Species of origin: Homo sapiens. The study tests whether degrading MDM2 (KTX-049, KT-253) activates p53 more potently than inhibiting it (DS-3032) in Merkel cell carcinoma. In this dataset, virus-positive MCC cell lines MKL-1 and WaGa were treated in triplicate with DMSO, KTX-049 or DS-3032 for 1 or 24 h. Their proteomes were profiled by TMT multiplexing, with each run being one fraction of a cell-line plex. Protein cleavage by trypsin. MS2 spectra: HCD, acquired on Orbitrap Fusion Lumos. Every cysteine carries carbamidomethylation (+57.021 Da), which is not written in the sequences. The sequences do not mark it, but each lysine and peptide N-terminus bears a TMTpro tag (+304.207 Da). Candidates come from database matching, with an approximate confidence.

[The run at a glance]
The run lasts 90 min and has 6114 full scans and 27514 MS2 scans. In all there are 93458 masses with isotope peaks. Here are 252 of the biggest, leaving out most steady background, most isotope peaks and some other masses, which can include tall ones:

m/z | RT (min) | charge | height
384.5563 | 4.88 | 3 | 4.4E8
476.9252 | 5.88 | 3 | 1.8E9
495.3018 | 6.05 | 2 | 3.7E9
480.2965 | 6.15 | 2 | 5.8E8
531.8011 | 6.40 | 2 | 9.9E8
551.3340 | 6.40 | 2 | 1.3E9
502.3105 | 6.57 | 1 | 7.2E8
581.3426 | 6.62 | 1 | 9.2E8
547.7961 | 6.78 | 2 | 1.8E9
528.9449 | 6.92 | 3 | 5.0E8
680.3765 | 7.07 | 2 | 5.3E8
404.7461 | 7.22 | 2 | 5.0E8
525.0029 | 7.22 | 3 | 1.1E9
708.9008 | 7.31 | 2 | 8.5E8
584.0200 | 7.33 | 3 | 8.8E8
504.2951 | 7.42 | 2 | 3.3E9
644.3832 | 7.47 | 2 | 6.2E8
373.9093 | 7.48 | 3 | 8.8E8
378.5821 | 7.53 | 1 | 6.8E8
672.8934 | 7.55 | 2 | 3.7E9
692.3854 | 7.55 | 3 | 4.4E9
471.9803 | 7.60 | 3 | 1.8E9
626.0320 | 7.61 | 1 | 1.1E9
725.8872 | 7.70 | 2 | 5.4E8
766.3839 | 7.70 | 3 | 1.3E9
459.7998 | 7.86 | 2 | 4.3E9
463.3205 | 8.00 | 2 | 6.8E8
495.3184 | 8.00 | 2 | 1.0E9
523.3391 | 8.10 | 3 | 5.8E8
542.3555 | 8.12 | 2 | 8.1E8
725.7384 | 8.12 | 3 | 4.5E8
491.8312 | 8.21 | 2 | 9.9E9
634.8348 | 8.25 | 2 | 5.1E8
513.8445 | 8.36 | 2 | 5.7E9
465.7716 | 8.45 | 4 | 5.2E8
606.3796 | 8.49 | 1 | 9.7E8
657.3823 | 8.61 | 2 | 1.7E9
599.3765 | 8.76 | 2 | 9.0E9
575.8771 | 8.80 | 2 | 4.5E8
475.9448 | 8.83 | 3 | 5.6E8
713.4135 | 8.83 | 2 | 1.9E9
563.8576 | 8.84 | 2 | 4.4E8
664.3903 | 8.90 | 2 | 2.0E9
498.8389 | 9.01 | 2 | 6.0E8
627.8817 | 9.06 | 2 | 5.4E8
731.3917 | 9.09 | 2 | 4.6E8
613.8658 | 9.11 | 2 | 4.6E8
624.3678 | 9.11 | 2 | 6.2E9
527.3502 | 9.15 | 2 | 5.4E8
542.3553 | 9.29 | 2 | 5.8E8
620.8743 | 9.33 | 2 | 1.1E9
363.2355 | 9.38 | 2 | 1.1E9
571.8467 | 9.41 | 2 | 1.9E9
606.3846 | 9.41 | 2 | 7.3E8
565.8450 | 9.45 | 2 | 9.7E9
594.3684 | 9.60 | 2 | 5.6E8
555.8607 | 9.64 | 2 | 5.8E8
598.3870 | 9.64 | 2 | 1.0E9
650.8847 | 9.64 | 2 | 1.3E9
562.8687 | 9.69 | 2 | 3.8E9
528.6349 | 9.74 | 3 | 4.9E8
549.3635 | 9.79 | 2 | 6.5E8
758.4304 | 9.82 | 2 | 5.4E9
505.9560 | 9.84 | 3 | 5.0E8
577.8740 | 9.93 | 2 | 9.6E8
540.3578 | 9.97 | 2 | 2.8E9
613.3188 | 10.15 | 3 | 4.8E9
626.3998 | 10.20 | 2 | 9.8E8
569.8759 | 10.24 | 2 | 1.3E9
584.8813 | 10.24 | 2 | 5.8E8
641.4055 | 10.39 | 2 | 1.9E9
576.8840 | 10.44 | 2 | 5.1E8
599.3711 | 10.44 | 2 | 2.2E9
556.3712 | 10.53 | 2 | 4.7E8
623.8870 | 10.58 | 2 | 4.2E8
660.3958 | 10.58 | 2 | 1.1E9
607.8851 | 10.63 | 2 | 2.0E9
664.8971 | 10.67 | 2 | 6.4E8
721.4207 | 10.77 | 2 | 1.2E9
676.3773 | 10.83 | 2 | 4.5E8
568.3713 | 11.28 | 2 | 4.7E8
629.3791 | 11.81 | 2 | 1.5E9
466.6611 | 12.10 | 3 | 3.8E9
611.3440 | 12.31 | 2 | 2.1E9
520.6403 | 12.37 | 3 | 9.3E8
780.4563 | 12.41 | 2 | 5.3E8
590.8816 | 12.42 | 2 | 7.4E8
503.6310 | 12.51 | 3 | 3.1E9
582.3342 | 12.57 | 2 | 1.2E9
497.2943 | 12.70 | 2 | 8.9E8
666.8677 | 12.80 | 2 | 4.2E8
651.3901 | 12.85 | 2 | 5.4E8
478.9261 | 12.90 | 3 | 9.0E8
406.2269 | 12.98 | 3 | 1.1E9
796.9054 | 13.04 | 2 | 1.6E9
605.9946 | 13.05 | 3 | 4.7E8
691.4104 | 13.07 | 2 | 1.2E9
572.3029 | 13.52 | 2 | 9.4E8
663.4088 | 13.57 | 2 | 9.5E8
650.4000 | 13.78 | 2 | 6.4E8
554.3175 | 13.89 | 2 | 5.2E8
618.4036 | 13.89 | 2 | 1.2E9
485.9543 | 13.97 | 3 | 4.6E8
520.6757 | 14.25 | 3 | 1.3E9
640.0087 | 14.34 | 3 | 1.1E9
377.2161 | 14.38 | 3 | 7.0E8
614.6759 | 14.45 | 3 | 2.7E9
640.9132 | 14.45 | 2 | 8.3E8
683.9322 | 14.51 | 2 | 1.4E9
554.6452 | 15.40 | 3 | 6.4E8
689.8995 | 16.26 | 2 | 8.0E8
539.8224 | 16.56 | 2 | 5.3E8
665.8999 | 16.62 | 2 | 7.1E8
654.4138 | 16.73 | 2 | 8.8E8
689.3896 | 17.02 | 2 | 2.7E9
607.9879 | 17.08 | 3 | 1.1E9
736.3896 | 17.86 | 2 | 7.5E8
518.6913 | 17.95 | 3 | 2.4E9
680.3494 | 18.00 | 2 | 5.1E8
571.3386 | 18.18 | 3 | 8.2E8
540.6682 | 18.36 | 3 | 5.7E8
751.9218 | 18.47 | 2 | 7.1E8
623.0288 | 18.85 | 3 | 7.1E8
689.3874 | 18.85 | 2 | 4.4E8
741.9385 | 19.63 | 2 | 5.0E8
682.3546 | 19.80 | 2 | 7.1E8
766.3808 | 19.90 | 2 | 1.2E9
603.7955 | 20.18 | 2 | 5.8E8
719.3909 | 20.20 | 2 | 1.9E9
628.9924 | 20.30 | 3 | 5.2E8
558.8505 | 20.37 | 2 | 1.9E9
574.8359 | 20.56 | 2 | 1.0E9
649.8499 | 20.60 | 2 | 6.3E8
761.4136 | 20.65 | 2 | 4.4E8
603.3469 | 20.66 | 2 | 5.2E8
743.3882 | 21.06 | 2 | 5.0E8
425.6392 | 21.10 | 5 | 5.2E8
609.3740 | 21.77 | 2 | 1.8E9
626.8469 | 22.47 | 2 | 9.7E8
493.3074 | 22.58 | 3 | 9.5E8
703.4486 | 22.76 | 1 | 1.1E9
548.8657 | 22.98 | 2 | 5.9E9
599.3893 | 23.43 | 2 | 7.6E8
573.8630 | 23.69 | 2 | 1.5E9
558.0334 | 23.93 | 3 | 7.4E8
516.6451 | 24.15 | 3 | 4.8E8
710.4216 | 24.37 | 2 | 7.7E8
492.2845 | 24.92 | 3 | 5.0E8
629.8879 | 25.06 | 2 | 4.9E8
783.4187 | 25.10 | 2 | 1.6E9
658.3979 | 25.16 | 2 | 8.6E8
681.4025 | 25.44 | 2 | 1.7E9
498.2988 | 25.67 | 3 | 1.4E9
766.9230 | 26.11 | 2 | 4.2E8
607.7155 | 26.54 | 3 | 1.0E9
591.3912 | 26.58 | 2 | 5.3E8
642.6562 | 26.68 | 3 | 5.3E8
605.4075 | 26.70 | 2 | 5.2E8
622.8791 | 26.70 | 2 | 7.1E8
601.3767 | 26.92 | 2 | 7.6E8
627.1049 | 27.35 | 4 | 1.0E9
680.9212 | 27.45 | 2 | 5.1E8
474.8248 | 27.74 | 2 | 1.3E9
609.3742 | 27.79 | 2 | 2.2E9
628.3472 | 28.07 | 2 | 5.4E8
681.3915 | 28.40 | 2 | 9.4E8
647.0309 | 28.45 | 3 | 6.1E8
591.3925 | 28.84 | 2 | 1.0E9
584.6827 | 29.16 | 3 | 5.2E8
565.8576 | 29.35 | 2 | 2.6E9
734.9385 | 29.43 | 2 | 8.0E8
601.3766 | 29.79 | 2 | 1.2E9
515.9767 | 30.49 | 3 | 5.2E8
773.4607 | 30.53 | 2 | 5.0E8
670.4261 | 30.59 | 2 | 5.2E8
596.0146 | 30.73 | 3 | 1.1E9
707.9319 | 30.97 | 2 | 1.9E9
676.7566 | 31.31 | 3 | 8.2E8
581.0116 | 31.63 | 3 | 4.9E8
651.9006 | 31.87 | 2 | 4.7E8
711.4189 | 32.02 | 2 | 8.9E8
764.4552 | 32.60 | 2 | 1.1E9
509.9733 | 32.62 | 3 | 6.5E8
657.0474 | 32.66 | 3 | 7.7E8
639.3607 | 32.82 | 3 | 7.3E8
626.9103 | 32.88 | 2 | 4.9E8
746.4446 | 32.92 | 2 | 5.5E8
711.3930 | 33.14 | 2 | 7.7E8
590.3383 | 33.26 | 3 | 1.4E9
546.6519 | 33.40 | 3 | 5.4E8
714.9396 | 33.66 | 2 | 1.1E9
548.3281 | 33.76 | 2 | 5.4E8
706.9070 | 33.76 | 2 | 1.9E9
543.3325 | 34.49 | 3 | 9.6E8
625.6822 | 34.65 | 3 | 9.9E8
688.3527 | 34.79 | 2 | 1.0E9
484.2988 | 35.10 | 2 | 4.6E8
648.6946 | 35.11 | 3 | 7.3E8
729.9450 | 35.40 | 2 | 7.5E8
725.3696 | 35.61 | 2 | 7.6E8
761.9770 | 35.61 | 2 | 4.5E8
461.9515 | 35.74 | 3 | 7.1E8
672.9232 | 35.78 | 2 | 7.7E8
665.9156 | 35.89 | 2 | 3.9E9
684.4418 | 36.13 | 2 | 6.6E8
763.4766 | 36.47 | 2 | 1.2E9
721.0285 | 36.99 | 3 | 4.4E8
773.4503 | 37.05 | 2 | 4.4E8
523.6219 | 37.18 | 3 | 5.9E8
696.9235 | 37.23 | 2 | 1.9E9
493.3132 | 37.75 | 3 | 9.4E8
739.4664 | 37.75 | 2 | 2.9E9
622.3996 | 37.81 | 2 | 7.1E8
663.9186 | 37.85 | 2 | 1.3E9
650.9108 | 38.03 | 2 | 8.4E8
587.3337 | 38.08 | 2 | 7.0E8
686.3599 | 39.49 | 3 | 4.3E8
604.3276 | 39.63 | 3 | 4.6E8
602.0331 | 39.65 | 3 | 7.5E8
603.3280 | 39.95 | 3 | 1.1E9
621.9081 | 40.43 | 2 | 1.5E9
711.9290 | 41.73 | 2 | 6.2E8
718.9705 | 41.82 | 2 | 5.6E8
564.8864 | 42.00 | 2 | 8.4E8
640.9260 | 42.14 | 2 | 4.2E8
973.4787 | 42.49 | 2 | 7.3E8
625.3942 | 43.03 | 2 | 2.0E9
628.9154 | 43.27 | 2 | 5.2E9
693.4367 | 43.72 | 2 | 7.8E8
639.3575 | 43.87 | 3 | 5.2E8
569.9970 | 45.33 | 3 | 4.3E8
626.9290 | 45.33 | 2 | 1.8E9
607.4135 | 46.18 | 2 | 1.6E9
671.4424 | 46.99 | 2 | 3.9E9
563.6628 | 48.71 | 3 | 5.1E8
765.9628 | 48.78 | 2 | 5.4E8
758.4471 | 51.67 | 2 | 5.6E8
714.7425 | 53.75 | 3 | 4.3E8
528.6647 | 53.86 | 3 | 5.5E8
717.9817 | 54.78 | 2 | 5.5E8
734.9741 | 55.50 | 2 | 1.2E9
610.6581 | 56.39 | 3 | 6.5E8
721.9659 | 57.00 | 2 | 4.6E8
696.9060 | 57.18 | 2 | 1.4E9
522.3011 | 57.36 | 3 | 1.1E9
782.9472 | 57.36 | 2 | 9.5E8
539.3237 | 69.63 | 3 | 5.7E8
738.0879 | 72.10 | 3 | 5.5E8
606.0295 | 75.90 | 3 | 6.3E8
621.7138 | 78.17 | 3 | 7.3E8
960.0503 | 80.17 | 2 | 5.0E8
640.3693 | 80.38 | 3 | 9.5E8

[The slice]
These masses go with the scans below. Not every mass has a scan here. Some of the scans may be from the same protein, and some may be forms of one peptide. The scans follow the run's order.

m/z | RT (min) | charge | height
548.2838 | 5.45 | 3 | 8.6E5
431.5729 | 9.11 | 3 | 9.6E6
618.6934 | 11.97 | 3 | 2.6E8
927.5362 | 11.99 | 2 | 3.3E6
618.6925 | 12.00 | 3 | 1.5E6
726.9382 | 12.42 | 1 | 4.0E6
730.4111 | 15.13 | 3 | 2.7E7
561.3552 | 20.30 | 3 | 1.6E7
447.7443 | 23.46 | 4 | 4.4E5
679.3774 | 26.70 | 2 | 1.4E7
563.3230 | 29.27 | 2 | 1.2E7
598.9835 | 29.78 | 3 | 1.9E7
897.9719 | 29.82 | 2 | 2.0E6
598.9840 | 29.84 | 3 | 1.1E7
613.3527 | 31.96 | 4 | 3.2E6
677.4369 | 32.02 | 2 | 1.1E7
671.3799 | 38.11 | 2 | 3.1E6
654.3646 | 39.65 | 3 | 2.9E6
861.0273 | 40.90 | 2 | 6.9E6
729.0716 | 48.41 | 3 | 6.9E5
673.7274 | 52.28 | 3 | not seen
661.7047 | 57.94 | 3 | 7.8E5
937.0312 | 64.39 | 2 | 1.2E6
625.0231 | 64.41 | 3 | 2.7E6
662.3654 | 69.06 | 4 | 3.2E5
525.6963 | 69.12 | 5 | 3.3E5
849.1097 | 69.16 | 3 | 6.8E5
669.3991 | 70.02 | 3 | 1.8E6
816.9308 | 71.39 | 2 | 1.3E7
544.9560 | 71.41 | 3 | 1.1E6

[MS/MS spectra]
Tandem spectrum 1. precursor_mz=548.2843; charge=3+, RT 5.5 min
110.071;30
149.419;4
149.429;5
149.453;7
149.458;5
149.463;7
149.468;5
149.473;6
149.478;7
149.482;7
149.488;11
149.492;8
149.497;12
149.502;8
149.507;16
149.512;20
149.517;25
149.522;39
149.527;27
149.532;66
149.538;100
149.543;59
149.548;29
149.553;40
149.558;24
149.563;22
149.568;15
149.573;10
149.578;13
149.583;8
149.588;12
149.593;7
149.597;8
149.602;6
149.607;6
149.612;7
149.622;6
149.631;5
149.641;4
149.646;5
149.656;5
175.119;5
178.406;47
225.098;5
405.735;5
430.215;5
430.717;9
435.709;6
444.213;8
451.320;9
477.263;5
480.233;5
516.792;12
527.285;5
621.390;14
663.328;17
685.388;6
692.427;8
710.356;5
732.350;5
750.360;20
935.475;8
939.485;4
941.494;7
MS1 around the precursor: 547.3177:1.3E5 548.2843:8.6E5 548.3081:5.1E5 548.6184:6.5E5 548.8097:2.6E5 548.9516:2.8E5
Fragment annotation: 451.320 y1+, 685.388 y3+, 477.263 b2+, 663.328 b4+, 750.360 b5+, 444.213 b6++, 621.390 y3-CH4SO+, 692.427 y4-CH4SO+, 732.350 b5-H2O+, 110.071 imm H
Peptide: GDADSHASM(ox)K - 0.75
Source protein: FH1/FH2 domain-containing protein 1 (FHOD1, Q9Y613), if the peptide is right

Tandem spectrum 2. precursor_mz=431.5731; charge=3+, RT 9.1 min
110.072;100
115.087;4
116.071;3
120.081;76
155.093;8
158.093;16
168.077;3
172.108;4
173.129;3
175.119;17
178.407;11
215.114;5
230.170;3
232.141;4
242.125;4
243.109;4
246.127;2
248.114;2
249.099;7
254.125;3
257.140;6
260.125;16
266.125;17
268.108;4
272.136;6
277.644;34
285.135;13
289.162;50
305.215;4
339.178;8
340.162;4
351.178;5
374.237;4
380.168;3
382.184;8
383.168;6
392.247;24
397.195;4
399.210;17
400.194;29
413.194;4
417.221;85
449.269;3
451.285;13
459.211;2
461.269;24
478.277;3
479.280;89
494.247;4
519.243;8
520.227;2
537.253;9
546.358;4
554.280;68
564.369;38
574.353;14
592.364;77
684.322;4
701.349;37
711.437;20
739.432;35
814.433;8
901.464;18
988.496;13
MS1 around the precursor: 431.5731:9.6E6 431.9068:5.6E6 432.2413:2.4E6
Fragment annotation: 175.119 y1+, 232.141 y2+, 289.162 y3+, 417.221 y4+, 554.280 y5+, 277.644 y5++, 701.349 y6+, 351.178 y6++, 814.433 y7+, 901.464 y8+, 392.247 b1+, 479.280 b2+, 592.364 b3+, 739.432 b4+, 158.093 y1-NH3+, 215.114 y2-NH3+, 272.136 y3-NH3+, 400.194 y4-NH3+, 537.253 y5-NH3+, 684.322 y6-NH3+, 399.210 y7-NH3++, 461.269 b2-H2O+, 574.353 b3-H2O+, 451.285 a2+, 564.369 a3+, 711.437 a4+, 243.109 internal QGG, 257.140 internal FH-CO, 266.125 internal HQ, 285.135 internal FH, 380.168 internal HQGG, 413.194 internal FHQ, 110.072 imm H, 120.081 imm F, 305.215 tag ion
Peptide: SSLFHQGGR - 0.99
Source protein: Nucleoporin Nup43 (NUP43, Q8NFH3)

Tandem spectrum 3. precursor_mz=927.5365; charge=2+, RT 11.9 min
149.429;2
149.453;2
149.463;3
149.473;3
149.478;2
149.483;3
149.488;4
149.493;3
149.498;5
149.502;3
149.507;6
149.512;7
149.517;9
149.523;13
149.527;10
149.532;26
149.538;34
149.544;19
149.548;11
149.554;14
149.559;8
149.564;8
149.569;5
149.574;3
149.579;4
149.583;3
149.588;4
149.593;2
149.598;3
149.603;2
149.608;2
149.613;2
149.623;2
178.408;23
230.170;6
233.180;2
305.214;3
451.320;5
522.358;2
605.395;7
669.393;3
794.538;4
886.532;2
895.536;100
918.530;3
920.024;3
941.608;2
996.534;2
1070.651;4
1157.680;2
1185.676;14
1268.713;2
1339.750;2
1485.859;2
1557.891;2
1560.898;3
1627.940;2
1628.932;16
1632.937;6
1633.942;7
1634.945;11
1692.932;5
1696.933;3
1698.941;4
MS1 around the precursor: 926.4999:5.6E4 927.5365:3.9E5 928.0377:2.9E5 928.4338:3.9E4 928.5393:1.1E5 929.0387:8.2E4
Fragment annotation: 451.320 y1+, 522.358 y2+, 669.393 y3+, 794.538 b2+, 941.608 b3+, 1070.651 b4+, 1185.676 b5+, 605.395 y3-CH4SO+, 996.534 y6-CH4SO+, 1268.713 b6-CH4SO+, 1339.750 b7-CH4SO+, 1157.680 a5+, 895.536 p-CH4SO++, 918.530 p-H2O++, 305.214 tag ion
Peptide: GKFEDM(ox)AK - 0.90
Source protein: High mobility group protein B1 (HMGB1, P09429) (or a close relative)

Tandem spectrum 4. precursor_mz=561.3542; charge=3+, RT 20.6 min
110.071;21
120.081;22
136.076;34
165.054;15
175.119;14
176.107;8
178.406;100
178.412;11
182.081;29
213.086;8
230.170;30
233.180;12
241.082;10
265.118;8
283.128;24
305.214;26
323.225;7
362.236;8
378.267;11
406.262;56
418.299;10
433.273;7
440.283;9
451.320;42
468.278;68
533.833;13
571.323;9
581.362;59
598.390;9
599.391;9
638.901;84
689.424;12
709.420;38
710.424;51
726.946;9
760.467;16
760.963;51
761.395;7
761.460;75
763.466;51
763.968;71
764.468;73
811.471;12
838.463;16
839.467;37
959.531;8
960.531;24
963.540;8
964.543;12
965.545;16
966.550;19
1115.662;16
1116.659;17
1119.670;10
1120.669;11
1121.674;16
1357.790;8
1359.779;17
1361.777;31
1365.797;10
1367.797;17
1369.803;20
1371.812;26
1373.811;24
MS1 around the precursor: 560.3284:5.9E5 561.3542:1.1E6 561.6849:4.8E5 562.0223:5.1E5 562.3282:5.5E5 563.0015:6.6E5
Fragment annotation: none
Peptide: not identified

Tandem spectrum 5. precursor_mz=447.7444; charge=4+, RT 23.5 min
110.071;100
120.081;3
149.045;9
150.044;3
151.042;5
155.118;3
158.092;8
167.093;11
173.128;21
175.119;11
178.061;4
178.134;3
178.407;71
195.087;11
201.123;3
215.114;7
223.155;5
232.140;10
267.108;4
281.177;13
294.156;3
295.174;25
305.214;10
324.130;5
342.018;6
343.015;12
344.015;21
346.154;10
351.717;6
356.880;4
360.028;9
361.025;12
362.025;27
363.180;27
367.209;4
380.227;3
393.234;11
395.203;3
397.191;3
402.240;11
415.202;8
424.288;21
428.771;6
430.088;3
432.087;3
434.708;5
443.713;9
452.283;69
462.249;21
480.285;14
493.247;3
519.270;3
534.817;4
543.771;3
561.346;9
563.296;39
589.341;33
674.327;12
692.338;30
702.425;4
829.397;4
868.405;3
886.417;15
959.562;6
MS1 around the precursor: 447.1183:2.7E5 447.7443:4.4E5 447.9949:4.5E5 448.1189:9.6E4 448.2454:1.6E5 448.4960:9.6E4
Fragment annotation: 175.119 y1+, 232.140 y2+, 363.180 y3+, 462.249 y4+, 563.296 y5+, 692.338 y6+, 829.397 y7+, 415.202 y7++, 886.417 y8+, 443.713 y8++, 493.247 y9++, 543.771 y10++, 452.283 b1+, 589.341 b2+, 295.174 b2++, 702.425 b3+, 351.717 b3++, 402.240 b4++, 959.562 b6+, 480.285 b6++, 158.092 y1-NH3+, 215.114 y2-NH3+, 346.154 y3-NH3+, 674.327 y6-H2O+, 868.405 y8-H2O+, 434.708 y8-H2O++, 393.234 b4-H2O++, 424.288 a1+, 561.346 a2+, 167.093 internal GH-CO, 173.128 internal TV-CO, 195.087 internal GH, 201.123 internal TV, 267.108 internal HE, 294.156 internal VGH, 324.130 internal GHE, 395.203 internal TVGH, 110.071 imm H, 120.081 imm F, 305.214 tag ion
Peptide: FHITVGHETVMGR - 0.99
Source protein: Selenocysteine-specific elongation factor (EEFSEC, P57772)

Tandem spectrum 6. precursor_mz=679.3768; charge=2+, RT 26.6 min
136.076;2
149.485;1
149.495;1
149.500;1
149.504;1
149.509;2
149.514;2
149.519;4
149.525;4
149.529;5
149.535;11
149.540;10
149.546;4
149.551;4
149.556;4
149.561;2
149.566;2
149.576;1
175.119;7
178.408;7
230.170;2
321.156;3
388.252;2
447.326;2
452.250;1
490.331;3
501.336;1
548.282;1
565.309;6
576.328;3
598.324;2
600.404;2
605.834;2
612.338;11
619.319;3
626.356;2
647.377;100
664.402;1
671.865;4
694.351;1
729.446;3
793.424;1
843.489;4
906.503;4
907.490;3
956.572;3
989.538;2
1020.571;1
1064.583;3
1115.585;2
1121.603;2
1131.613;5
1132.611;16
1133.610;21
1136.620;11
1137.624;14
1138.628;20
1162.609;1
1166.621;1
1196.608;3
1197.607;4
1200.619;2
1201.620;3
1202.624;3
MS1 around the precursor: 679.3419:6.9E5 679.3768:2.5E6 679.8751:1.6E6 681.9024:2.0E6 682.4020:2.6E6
Fragment annotation: 175.119 y1+, 565.309 y4+, 694.351 y5+, 793.424 y6+, 906.503 y7+, 452.250 b1+, 664.402 b3+, 907.490 b5+, 1020.571 b6+, 321.156 y2-NH3+, 548.282 y4-NH3+, 501.336 b2-CH4SO+, 600.404 b3-CH4SO+, 729.446 b4-CH4SO+, 843.489 b5-CH4SO+, 956.572 b6-CH4SO+, 647.377 p-CH4SO++, 136.076 imm Y
Peptide: M(ox)LVENLYR - 0.90
Source protein: Torsin-3A (TOR3A, Q9H497)

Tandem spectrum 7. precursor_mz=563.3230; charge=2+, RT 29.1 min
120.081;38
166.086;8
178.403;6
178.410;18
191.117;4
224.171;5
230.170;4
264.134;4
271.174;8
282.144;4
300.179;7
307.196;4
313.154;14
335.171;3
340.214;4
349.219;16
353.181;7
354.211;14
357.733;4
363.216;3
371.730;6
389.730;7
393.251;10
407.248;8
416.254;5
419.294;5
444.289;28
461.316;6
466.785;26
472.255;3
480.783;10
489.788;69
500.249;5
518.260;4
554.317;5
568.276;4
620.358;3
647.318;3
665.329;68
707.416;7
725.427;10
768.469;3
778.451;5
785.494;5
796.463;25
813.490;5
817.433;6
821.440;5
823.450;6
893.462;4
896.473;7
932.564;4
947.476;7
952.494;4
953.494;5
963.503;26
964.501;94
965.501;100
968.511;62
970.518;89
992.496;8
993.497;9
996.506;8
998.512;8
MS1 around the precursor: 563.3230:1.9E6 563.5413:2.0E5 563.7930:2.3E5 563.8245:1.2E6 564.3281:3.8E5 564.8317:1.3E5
Fragment annotation: 166.086 y1+, 313.154 y2+, 568.276 y5+, 665.329 y6+, 461.316 b1+, 371.730 b4++, 813.490 b5+, 407.248 b5++, 480.783 b6++, 647.318 y6-H2O+, 725.427 b4-NH3+, 363.216 b4-NH3++, 796.463 b5-NH3+, 785.494 a5+, 554.317 p-H2O++, 264.134 internal PPS-H2O, 282.144 internal PPS, 353.181 internal PPSA, 500.249 internal PPSAF, 120.081 imm F
Peptide: RPPSAFF - 0.95
Source protein: High mobility group protein B1 (HMGB1, P09429) (or a close relative)

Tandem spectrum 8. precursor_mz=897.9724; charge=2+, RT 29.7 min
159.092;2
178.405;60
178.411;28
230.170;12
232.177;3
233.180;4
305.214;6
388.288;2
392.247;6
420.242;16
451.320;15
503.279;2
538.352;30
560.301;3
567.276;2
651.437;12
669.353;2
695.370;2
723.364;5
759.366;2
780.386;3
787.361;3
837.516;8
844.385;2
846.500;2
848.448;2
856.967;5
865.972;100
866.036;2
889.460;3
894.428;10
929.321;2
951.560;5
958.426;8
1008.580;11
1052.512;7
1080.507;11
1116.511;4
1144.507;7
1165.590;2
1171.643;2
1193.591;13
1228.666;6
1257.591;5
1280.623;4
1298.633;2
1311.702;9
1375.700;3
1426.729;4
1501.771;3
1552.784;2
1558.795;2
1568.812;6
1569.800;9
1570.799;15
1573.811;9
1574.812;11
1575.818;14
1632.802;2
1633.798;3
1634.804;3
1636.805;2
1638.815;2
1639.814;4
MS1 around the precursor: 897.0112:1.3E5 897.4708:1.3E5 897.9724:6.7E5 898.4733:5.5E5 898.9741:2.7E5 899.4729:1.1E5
Fragment annotation: 451.320 y1+, 538.352 y2+, 651.437 y3+, 837.516 y4+, 951.560 y5+, 1008.580 y6+, 1171.643 y7+, 1228.666 y8+, 1375.700 y9+, 420.242 b1+, 567.276 b2+, 787.361 b4+, 844.385 b5+, 958.426 b6+, 1144.507 b7+, 1257.591 b8+, 1311.702 y9-CH4SO+, 503.279 b2-CH4SO+, 560.301 b3-CH4SO+, 723.364 b4-CH4SO+, 780.386 b5-CH4SO+, 894.428 b6-CH4SO+, 1080.507 b7-CH4SO+, 1193.591 b8-CH4SO+, 1280.623 b9-CH4SO+, 392.247 a1+, 759.366 a4+, 1116.511 a7+, 865.972 p-CH4SO++, 889.460 p-NH3++, 159.092 imm W, 305.214 tag ion
Peptide: DM(ox)GYGNWISK - 0.99
Source protein: Double-stranded RNA-specific adenosine deaminase (ADAR, P55265)

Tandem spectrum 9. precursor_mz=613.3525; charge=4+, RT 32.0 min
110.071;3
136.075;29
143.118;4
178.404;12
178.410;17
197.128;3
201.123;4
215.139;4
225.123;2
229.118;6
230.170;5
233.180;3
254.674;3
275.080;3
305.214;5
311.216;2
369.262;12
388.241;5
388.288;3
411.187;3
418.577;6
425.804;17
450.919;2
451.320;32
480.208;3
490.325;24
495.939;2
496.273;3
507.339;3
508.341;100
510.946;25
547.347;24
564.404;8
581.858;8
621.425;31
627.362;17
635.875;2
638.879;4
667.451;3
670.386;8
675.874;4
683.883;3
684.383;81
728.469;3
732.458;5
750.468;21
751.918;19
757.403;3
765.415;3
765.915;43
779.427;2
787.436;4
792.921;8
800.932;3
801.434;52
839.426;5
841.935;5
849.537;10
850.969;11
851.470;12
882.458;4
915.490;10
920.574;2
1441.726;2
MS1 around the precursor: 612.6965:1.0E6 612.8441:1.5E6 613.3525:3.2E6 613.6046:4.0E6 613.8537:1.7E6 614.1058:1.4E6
Fragment annotation: 451.320 y1+, 508.341 y2+, 254.674 y2++, 621.425 y3+, 311.216 y3++, 750.468 y4+, 849.537 y5+, 920.574 y6+, 369.262 b1++, 425.804 b2++, 490.325 b3++, 547.347 b4++, 627.362 b5++, 684.383 b6++, 765.915 b7++, 801.434 b8++, 850.969 b9++, 915.490 b10++, 732.458 y4-H2O+, 675.874 b6-NH3++, 757.403 b7-NH3++, 792.921 b8-NH3++, 201.123 internal VE-CO, 229.118 internal VE, 275.080 internal NC, 136.075 imm Y, 305.214 tag ion, 851.470 b9++ iso1
Peptide: KIENCNYAVELGK - 0.50; else KLENCNYAVELGK - 0.50
The sequence fits with Ile and with Leu.
Source protein: Plastin-3 (PLS3, P13797) (or a close relative)

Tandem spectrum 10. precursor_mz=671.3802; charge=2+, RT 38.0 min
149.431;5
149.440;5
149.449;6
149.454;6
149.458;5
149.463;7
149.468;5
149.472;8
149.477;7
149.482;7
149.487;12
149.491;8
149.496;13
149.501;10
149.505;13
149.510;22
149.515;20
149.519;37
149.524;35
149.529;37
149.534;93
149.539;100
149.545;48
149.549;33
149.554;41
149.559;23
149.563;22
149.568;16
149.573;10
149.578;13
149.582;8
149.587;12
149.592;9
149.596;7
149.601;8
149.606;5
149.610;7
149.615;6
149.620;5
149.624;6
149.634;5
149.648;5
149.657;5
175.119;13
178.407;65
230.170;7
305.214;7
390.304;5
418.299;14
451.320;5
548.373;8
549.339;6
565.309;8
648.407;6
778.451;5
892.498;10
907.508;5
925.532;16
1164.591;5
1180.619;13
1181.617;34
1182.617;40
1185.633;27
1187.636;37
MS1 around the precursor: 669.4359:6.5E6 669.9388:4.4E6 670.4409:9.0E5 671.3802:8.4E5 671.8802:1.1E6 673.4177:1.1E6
Relative to scan 6, this peptide measures about 15.99 Da lighter. Recurring here: scan 6's y1+ and y4+. Moved by the same mass: scan 6's b3+ to 648.407.
Fragment annotation: 175.119 y1+, 565.309 y4+, 549.339 b2+, 648.407 b3+, 305.214 tag ion
Peptide: MLVENLYR - 0.85
Source protein: Torsin-3A (TOR3A, Q9H497)

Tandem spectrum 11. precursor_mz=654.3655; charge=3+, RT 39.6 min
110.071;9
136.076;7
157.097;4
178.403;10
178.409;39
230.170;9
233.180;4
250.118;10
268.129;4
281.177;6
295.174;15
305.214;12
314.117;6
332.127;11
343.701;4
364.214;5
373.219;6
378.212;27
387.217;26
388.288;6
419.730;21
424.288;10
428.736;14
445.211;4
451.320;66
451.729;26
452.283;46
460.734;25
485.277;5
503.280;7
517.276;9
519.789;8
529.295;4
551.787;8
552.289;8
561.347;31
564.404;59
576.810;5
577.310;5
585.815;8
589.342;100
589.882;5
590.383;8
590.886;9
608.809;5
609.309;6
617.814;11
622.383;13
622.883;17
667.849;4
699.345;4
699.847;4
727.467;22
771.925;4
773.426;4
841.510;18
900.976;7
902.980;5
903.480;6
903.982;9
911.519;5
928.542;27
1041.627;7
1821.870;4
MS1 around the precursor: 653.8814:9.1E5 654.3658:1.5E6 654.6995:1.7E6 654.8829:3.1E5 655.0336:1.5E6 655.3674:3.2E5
Fragment annotation: 451.320 y1+, 564.404 y2+, 727.467 y3+, 841.510 y4+, 928.542 y5+, 1041.627 y6+, 452.283 b1+, 589.342 b2+, 295.174 b2++, 343.701 b3++, 773.426 b4+, 387.217 b4++, 460.734 b5++, 517.276 b6++, 617.814 b8++, 699.345 b9++, 911.519 y5-NH3+, 378.212 b4-H2O++, 451.729 b5-H2O++, 551.787 b7-H2O++, 608.809 b8-H2O++, 424.288 a1+, 561.347 a2+, 314.117 internal PSM(ox)-H2O, 332.127 internal PSM(ox), 445.211 internal PSM(ox)L, 110.071 imm H, 136.076 imm Y, 305.214 tag ion, 552.289 b7-H2O++ iso1, 609.309 b8-H2O++ iso1, 699.847 b9++ iso1
Peptide: FHPSM(ox)LSNYLK - 0.99
Source protein: mRNA-capping enzyme (RNGTT, O60942)

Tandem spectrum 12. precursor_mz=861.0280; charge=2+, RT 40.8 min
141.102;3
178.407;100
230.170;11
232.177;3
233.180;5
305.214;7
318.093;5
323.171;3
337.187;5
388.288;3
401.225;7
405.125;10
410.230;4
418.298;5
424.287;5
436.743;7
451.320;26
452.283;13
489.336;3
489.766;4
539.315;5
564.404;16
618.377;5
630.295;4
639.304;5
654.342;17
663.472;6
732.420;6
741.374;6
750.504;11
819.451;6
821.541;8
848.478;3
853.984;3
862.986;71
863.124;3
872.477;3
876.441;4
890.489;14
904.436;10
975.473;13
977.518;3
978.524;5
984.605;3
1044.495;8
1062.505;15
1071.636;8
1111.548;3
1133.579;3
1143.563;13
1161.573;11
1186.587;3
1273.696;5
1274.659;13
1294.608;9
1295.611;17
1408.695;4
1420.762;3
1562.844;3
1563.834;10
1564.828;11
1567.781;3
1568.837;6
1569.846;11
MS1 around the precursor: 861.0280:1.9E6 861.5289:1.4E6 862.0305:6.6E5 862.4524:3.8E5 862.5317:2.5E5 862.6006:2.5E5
Fragment annotation: none
Peptide: not identified

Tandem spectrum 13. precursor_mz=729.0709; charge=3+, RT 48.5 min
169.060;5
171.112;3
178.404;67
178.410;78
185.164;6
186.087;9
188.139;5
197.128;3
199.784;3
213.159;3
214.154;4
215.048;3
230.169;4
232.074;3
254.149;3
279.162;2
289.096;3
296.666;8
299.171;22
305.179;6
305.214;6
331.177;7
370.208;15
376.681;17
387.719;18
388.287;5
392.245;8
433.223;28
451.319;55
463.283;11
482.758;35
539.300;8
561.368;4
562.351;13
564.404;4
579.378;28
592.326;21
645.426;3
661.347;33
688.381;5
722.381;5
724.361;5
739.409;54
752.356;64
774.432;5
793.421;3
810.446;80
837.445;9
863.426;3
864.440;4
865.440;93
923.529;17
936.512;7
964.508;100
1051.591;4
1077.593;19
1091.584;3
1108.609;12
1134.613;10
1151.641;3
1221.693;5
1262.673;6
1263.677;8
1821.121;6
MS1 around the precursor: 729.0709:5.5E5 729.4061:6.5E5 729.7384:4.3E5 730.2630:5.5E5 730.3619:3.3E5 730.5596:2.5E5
Fragment annotation: 451.319 y1+, 579.378 y2+, 739.409 y3+, 370.208 y3++, 810.446 y4+, 923.529 y5+, 1051.591 y6+, 1108.609 y7+, 1221.693 y8+, 392.245 b1+, 463.283 b2+, 592.326 b3+, 752.356 b4+, 865.440 b5+, 964.508 b6+, 1077.593 b7+, 1134.613 b8+, 1262.673 b9+, 561.368 y2-H2O+, 562.351 y2-NH3+, 722.381 y3-NH3+, 793.421 y4-NH3+, 1091.584 y7-NH3+, 724.361 a4+, 837.445 a5+, 936.512 a6+, 171.112 internal IG, 185.164 internal LV-CO, 186.087 internal GQ, 213.159 internal LV, 232.074 internal AC, 289.096 internal CQ, 299.171 internal IGQ, 305.214 tag ion, 1263.677 b9+ iso1
Peptide: SAECLVIGQIACQK - 0.99
Source protein: Selenocysteine-specific elongation factor (EEFSEC, P57772)

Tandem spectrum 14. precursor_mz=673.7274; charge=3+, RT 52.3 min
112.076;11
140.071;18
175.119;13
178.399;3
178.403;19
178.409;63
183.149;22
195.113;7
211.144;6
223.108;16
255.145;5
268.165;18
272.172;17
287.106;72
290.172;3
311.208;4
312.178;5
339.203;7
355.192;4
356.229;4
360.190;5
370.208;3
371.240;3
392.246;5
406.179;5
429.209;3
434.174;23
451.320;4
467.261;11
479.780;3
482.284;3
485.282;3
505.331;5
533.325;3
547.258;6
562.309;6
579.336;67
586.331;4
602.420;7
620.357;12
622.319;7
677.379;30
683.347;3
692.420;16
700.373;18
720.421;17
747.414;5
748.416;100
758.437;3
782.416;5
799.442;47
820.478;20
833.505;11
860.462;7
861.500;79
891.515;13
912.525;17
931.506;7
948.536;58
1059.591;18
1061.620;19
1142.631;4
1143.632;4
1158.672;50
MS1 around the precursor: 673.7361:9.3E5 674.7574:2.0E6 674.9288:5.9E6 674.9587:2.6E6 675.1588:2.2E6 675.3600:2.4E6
Fragment annotation: 175.119 y1+, 312.178 y2+, 482.284 y4+, 579.336 y5+, 290.172 y5++, 692.420 y6+, 820.478 y7+, 891.515 y8+, 948.536 y9+, 1061.620 y10+, 1158.672 y11+, 392.246 b1+, 505.331 b2+, 620.357 b3+, 677.379 b4+, 748.416 b5+, 861.500 b6+, 562.309 y5-NH3+, 931.506 y9-NH3+, 720.421 a5+, 833.505 a6+, 183.149 internal LP-CO, 211.144 internal LP, 268.165 internal PLG, 339.203 internal QIP, 370.208 internal LGAQ, 467.261 internal PLGAQ
Peptide: SLDGALPLGAQIPAVHR - 0.99
Source protein: FH1/FH2 domain-containing protein 1 (FHOD1, Q9Y613)

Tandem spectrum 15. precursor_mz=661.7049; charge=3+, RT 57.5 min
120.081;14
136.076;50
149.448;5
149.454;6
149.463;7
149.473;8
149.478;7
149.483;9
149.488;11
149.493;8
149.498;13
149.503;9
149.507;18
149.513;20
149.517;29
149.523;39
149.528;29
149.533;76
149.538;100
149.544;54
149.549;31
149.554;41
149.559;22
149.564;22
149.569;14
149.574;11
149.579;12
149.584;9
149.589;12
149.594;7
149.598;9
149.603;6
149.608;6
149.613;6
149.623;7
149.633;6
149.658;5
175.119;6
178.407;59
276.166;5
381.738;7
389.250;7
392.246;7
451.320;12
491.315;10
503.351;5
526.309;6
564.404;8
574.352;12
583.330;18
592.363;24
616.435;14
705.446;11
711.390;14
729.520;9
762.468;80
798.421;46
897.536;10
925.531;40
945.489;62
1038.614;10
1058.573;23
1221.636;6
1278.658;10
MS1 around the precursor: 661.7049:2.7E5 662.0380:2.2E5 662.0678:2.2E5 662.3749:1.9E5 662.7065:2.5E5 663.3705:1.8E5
Fragment annotation: 175.119 y1+, 276.166 y2+, 389.250 y3+, 526.309 y4+, 583.330 y5+, 711.390 y6+, 798.421 y7+, 945.489 y8+, 1058.573 y9+, 1221.636 y10+, 1278.658 y11+, 392.246 b1+, 491.315 b2+, 592.363 b3+, 705.446 b4+, 762.468 b5+, 925.531 b6+, 1038.614 b7+, 574.352 b3-H2O+, 897.536 a6+, 120.081 imm F, 136.076 imm Y
Peptide: SVTLGYLFSQGHLTR - 0.99
Source protein: Double-stranded RNA-specific adenosine deaminase (ADAR, P55265)

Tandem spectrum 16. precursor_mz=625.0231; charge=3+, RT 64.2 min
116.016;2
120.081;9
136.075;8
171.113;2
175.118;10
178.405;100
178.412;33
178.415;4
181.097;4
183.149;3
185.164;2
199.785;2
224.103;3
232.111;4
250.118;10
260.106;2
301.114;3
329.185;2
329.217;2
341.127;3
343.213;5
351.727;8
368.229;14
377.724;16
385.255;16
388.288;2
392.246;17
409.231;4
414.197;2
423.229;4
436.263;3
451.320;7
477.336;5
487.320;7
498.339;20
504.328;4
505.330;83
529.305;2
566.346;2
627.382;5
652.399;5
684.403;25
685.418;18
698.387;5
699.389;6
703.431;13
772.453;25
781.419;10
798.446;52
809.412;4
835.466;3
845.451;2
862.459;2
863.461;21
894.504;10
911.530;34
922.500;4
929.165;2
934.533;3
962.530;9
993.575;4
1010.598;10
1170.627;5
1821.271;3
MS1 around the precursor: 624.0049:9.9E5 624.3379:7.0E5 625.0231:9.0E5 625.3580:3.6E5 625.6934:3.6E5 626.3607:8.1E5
Fragment annotation: 175.118 y1+, 385.255 y3+, 498.339 y4+, 627.382 y5+, 684.403 y6+, 798.446 y7+, 911.530 y8+, 1010.598 y9+, 1170.627 y10+, 392.246 b1+, 505.330 b2+, 703.431 b4+, 863.461 b5+, 962.530 b6+, 368.229 y3-NH3+, 781.419 y7-NH3+, 894.504 y8-NH3+, 993.575 y9-NH3+, 487.320 b2-H2O+, 685.418 b4-H2O+, 845.451 b5-H2O+, 477.336 a2+, 835.466 a5+, 934.533 a6+, 232.111 internal CV-CO, 260.106 internal CV, 301.114 internal NGE, 414.197 internal LNGE
Peptide: SIPTCVLNGELPLR - 0.99
Source protein: Probable ATP-dependent RNA helicase DDX56 (DDX56, Q9NY93)

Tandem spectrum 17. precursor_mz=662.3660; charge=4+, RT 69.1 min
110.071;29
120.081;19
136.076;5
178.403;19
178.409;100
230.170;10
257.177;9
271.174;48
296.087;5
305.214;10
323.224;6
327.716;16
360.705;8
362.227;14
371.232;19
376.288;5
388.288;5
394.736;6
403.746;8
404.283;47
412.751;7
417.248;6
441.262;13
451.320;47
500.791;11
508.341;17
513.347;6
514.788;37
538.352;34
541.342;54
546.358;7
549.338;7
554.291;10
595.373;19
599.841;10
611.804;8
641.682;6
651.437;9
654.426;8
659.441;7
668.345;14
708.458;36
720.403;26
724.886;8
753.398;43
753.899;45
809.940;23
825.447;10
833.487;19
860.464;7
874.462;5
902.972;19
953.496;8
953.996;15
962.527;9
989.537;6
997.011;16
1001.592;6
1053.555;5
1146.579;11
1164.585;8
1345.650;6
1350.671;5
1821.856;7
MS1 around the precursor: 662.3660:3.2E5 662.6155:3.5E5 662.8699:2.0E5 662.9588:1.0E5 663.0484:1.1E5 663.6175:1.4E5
Fragment annotation: 451.320 y1+, 508.341 y2+, 595.373 y3+, 611.804 y9++, 668.345 y10++, 724.886 y11++, 753.398 y12++, 809.940 y13++, 874.462 y14++, 902.972 y15++, 953.496 y16++, 997.011 y17++, 1053.555 y18++, 404.283 b1+, 541.342 b2+, 271.174 b2++, 654.426 b3+, 327.716 b3++, 371.232 b4++, 514.788 b7++, 599.841 b9++, 860.464 b14++, 362.227 b4-H2O++, 412.751 b5-H2O++, 441.262 b6-H2O++, 376.288 a1+, 513.347 a2+, 296.087 internal D(na)SA, 110.071 imm H, 120.081 imm F, 305.214 tag ion, 753.899 y12++ iso1, 953.996 y16++ iso1
Peptide: VHLSTGELGIIDSAFGQSGK with a sodium ion in place of a proton (+21.982 Da); the site is not settled - 0.90
Source protein: Selenocysteine-specific elongation factor (EEFSEC, P57772)

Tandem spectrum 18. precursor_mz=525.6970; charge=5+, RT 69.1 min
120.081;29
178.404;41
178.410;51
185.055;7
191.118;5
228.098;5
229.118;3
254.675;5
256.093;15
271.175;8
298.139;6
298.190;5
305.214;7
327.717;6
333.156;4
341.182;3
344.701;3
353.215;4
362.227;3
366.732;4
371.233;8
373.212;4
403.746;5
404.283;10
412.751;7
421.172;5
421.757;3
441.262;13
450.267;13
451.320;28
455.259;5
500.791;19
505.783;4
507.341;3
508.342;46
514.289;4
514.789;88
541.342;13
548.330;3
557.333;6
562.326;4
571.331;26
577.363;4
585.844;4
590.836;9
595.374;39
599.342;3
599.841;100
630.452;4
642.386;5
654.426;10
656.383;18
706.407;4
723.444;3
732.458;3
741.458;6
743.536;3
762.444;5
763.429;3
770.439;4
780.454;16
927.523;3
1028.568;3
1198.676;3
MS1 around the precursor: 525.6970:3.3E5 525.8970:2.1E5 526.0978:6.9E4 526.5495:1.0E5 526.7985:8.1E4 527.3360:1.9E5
Against scan 17, the neutral mass is about 21.99 Da lighter. Shared peaks include scan 17's b3+, b3++, b4++, b7++, b9++, y1+, y2+ and y3+.
Fragment annotation: 451.320 y1+, 508.342 y2+, 254.675 y2++, 595.374 y3+, 298.190 y3++, 780.454 y5+, 927.523 y6+, 404.283 b1+, 541.342 b2+, 271.175 b2++, 654.426 b3+, 327.717 b3++, 741.458 b4+, 371.233 b4++, 421.757 b5++, 450.267 b6++, 1028.568 b7+, 514.789 b7++, 571.331 b8++, 1198.676 b9+, 599.841 b9++, 656.383 b10++, 770.439 b12++, 577.363 y3-H2O+, 706.407 y4-NH3+, 353.215 y4-H2O++, 762.444 y5-H2O+, 763.429 y5-NH3+, 455.259 y6-H2O++, 412.751 b5-H2O++, 441.262 b6-H2O++, 505.783 b7-H2O++, 562.326 b8-H2O++, 590.836 b9-H2O++, 229.118 internal ID, 333.156 internal FGQ, 421.172 internal DSAF, 120.081 imm F, 305.214 tag ion
Peptide: VHLSTGELGIIDSAFGQSGK - 0.99
Source protein: Selenocysteine-specific elongation factor (EEFSEC, P57772)

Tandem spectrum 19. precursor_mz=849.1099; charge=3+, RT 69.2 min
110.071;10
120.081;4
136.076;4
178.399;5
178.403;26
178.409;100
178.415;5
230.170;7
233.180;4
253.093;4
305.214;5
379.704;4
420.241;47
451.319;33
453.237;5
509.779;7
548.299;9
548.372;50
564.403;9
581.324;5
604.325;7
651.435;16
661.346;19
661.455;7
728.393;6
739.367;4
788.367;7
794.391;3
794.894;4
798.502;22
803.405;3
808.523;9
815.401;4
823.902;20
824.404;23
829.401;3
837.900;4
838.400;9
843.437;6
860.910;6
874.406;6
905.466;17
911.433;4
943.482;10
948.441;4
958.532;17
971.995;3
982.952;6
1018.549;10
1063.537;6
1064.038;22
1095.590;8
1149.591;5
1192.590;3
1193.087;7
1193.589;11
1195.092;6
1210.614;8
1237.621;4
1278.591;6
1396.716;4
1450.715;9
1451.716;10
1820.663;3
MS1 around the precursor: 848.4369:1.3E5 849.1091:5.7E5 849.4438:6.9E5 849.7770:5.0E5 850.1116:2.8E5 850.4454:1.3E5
Fragment annotation: 451.319 y1+, 564.403 y2+, 651.435 y3+, 798.502 y4+, 958.532 y5+, 1095.590 y6+, 548.299 y6++, 1210.614 y7+, 1396.716 y9+, 1063.537 y16++, 420.241 b1+, 604.325 b3+, 661.346 b4+, 905.466 b6+, 1018.549 b7+, 1149.591 b8+, 1450.715 b11+, 794.391 b12++, 874.406 b13++, 1193.589 y7-NH3+, 843.437 p-NH3+++, 253.093 internal DH, 110.071 imm H, 120.081 imm F, 305.214 tag ion, 794.894 b12++ iso1, 1451.716 b11+ iso1
Peptide: DPSGPFLMSVDHCFSIK - 0.99
Source protein: Selenocysteine-specific elongation factor (EEFSEC, P57772)

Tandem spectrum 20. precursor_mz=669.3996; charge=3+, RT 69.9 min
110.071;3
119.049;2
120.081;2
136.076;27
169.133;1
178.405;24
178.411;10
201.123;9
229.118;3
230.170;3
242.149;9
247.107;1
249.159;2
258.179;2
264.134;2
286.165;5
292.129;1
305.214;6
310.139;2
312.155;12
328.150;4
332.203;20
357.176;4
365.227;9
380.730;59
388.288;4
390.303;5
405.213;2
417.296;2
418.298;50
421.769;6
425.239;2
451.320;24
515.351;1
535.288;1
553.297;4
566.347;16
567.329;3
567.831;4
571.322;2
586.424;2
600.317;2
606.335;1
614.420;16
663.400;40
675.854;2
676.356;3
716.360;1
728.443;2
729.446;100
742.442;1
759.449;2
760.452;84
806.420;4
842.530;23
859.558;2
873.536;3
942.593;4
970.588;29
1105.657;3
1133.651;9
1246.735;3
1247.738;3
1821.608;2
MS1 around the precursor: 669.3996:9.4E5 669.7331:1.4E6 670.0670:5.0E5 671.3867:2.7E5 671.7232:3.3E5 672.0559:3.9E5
Fragment annotation: 451.320 y1+, 566.347 y2+, 663.400 y3+, 332.203 y3++, 760.452 y4+, 380.730 y4++, 873.536 y5+, 418.298 b1+, 515.351 b2+, 614.420 b3+, 729.446 b4+, 842.530 b5+, 970.588 b6+, 1133.651 b7+, 1246.735 b8+, 742.442 y4-H2O+, 390.303 a1+, 586.424 a3+, 942.593 a6+, 1105.657 a7+, 201.123 internal DL-CO, 229.118 internal DL, 242.149 internal LQ, 264.134 internal QY-CO, 292.129 internal QY, 310.139 internal PPD, 312.155 internal PVD, 357.176 internal DLQ, 405.213 internal LQY, 425.239 internal PVDL, 553.297 internal PVDLQ, 716.360 internal PVDLQY, 136.076 imm Y, 305.214 tag ion, 1247.738 b8+ iso1
Peptide: LPVDLQYLPPDK - 0.99
Source protein: Protein HGH1 homolog (HGH1, Q9BTY7)

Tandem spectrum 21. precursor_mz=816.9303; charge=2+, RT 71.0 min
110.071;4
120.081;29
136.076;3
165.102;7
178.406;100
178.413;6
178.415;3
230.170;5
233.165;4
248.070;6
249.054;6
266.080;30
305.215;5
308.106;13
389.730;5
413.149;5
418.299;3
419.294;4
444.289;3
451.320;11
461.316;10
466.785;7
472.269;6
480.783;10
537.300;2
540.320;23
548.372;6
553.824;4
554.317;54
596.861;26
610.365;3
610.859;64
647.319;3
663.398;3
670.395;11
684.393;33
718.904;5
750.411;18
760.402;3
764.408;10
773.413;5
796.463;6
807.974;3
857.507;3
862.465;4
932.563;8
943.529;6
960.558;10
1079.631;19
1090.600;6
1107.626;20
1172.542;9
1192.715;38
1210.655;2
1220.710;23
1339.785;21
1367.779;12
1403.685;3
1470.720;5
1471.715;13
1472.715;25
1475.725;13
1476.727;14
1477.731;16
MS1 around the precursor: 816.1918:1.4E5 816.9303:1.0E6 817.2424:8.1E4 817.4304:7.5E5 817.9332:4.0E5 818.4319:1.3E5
Compared with scan 7, this peptide measures about 507.21 Da heavier. Recurring here: that scan's b1+ and b6++. Moved by the same mass: scan 7's y6+ to 1172.542 (y10+ here).
Fragment annotation: 266.080 y2+, 413.149 y3+, 1172.542 y10+, 461.316 b1+, 960.558 b6+, 480.783 b6++, 1107.626 b7+, 554.317 b7++, 1220.710 b8+, 610.859 b8++, 1367.779 b9+, 684.393 b9++, 764.408 b10++, 248.070 y2-H2O+, 796.463 b5-NH3+, 943.529 b6-NH3+, 472.269 b6-NH3++, 1090.600 b7-NH3+, 932.563 a6+, 1079.631 a7+, 1192.715 a8+, 1339.785 a9+, 308.106 internal FC, 647.319 internal PPSAFF, 120.081 imm F, 305.215 tag ion
Peptide: RPPSAFFLFCS - 0.99
Source protein: High mobility group protein B1 (HMGB1, P09429) (or a close relative)

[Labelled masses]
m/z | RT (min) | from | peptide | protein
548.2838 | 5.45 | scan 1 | GDADSHASM(ox)K (uncertain) | FHOD1, if the peptide is right
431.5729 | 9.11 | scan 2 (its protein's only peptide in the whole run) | SSLFHQGGR | NUP43 (rests on one peptide)
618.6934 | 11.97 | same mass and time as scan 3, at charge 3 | GKFEDM(ox)AK | HMGB1 (or a close relative)
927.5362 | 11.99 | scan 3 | GKFEDM(ox)AK | HMGB1 (or a close relative)
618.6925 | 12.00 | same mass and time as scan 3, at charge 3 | GKFEDM(ox)AK | HMGB1 (or a close relative)
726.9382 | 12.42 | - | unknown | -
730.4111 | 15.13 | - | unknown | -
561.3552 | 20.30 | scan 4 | unknown | -
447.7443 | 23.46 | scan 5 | FHITVGHETVMGR | EEFSEC
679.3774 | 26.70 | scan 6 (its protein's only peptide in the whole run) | M(ox)LVENLYR | TOR3A (rests on one peptide)
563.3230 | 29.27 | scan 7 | RPPSAFF | HMGB1 (or a close relative)
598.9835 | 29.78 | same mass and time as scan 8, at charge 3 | DM(ox)GYGNWISK | ADAR
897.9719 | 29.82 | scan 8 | DM(ox)GYGNWISK | ADAR
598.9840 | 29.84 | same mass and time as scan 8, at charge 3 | DM(ox)GYGNWISK | ADAR
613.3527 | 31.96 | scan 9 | KIENCNYAVELGK (I or L uncertain) | PLS3 (or a close relative)
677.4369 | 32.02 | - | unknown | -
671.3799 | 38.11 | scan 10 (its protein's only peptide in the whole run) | MLVENLYR | TOR3A (rests on one peptide)
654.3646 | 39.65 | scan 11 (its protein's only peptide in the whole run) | FHPSM(ox)LSNYLK | RNGTT (rests on one peptide)
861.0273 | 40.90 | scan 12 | unknown | -
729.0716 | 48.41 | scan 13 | SAECLVIGQIACQK | EEFSEC
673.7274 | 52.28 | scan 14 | SLDGALPLGAQIPAVHR | FHOD1
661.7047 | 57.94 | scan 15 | SVTLGYLFSQGHLTR | ADAR
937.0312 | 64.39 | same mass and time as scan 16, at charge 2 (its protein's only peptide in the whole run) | SIPTCVLNGELPLR | DDX56 (rests on one peptide)
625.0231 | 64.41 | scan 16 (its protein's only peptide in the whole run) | SIPTCVLNGELPLR | DDX56 (rests on one peptide)
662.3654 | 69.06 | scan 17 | VHLSTGELGIIDSAFGQSGK and a sodium ion in place of a proton (+21.982 Da), position not fixed by the fragments | EEFSEC
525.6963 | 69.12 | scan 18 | VHLSTGELGIIDSAFGQSGK | EEFSEC
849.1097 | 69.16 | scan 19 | DPSGPFLMSVDHCFSIK | EEFSEC
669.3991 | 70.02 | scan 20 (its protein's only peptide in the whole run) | LPVDLQYLPPDK | HGH1 (rests on one peptide)
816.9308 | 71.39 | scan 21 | RPPSAFFLFCS | HMGB1 (or a close relative)
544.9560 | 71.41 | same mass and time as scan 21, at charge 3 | RPPSAFFLFCS | HMGB1 (or a close relative)

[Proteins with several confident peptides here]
- Scans 3, 7 and 21: 3 peptides of High mobility group protein B1 (HMGB1, P09429). These scans cover residues 58-65 and 97-107 of its 215 residues. Each could also come from a close relative.
- Scans 5, 13, 17, 18 and 19: 4 peptides of Selenocysteine-specific elongation factor (EEFSEC, P57772). These scans cover residues 127-140, 219-235, 335-347 and 508-527 of its 596 residues.
- Scans 8 and 15: 2 peptides of Double-stranded RNA-specific adenosine deaminase (ADAR, P55265). These scans cover residues 1064-1078 and 1205-1214 of its 1226 residues.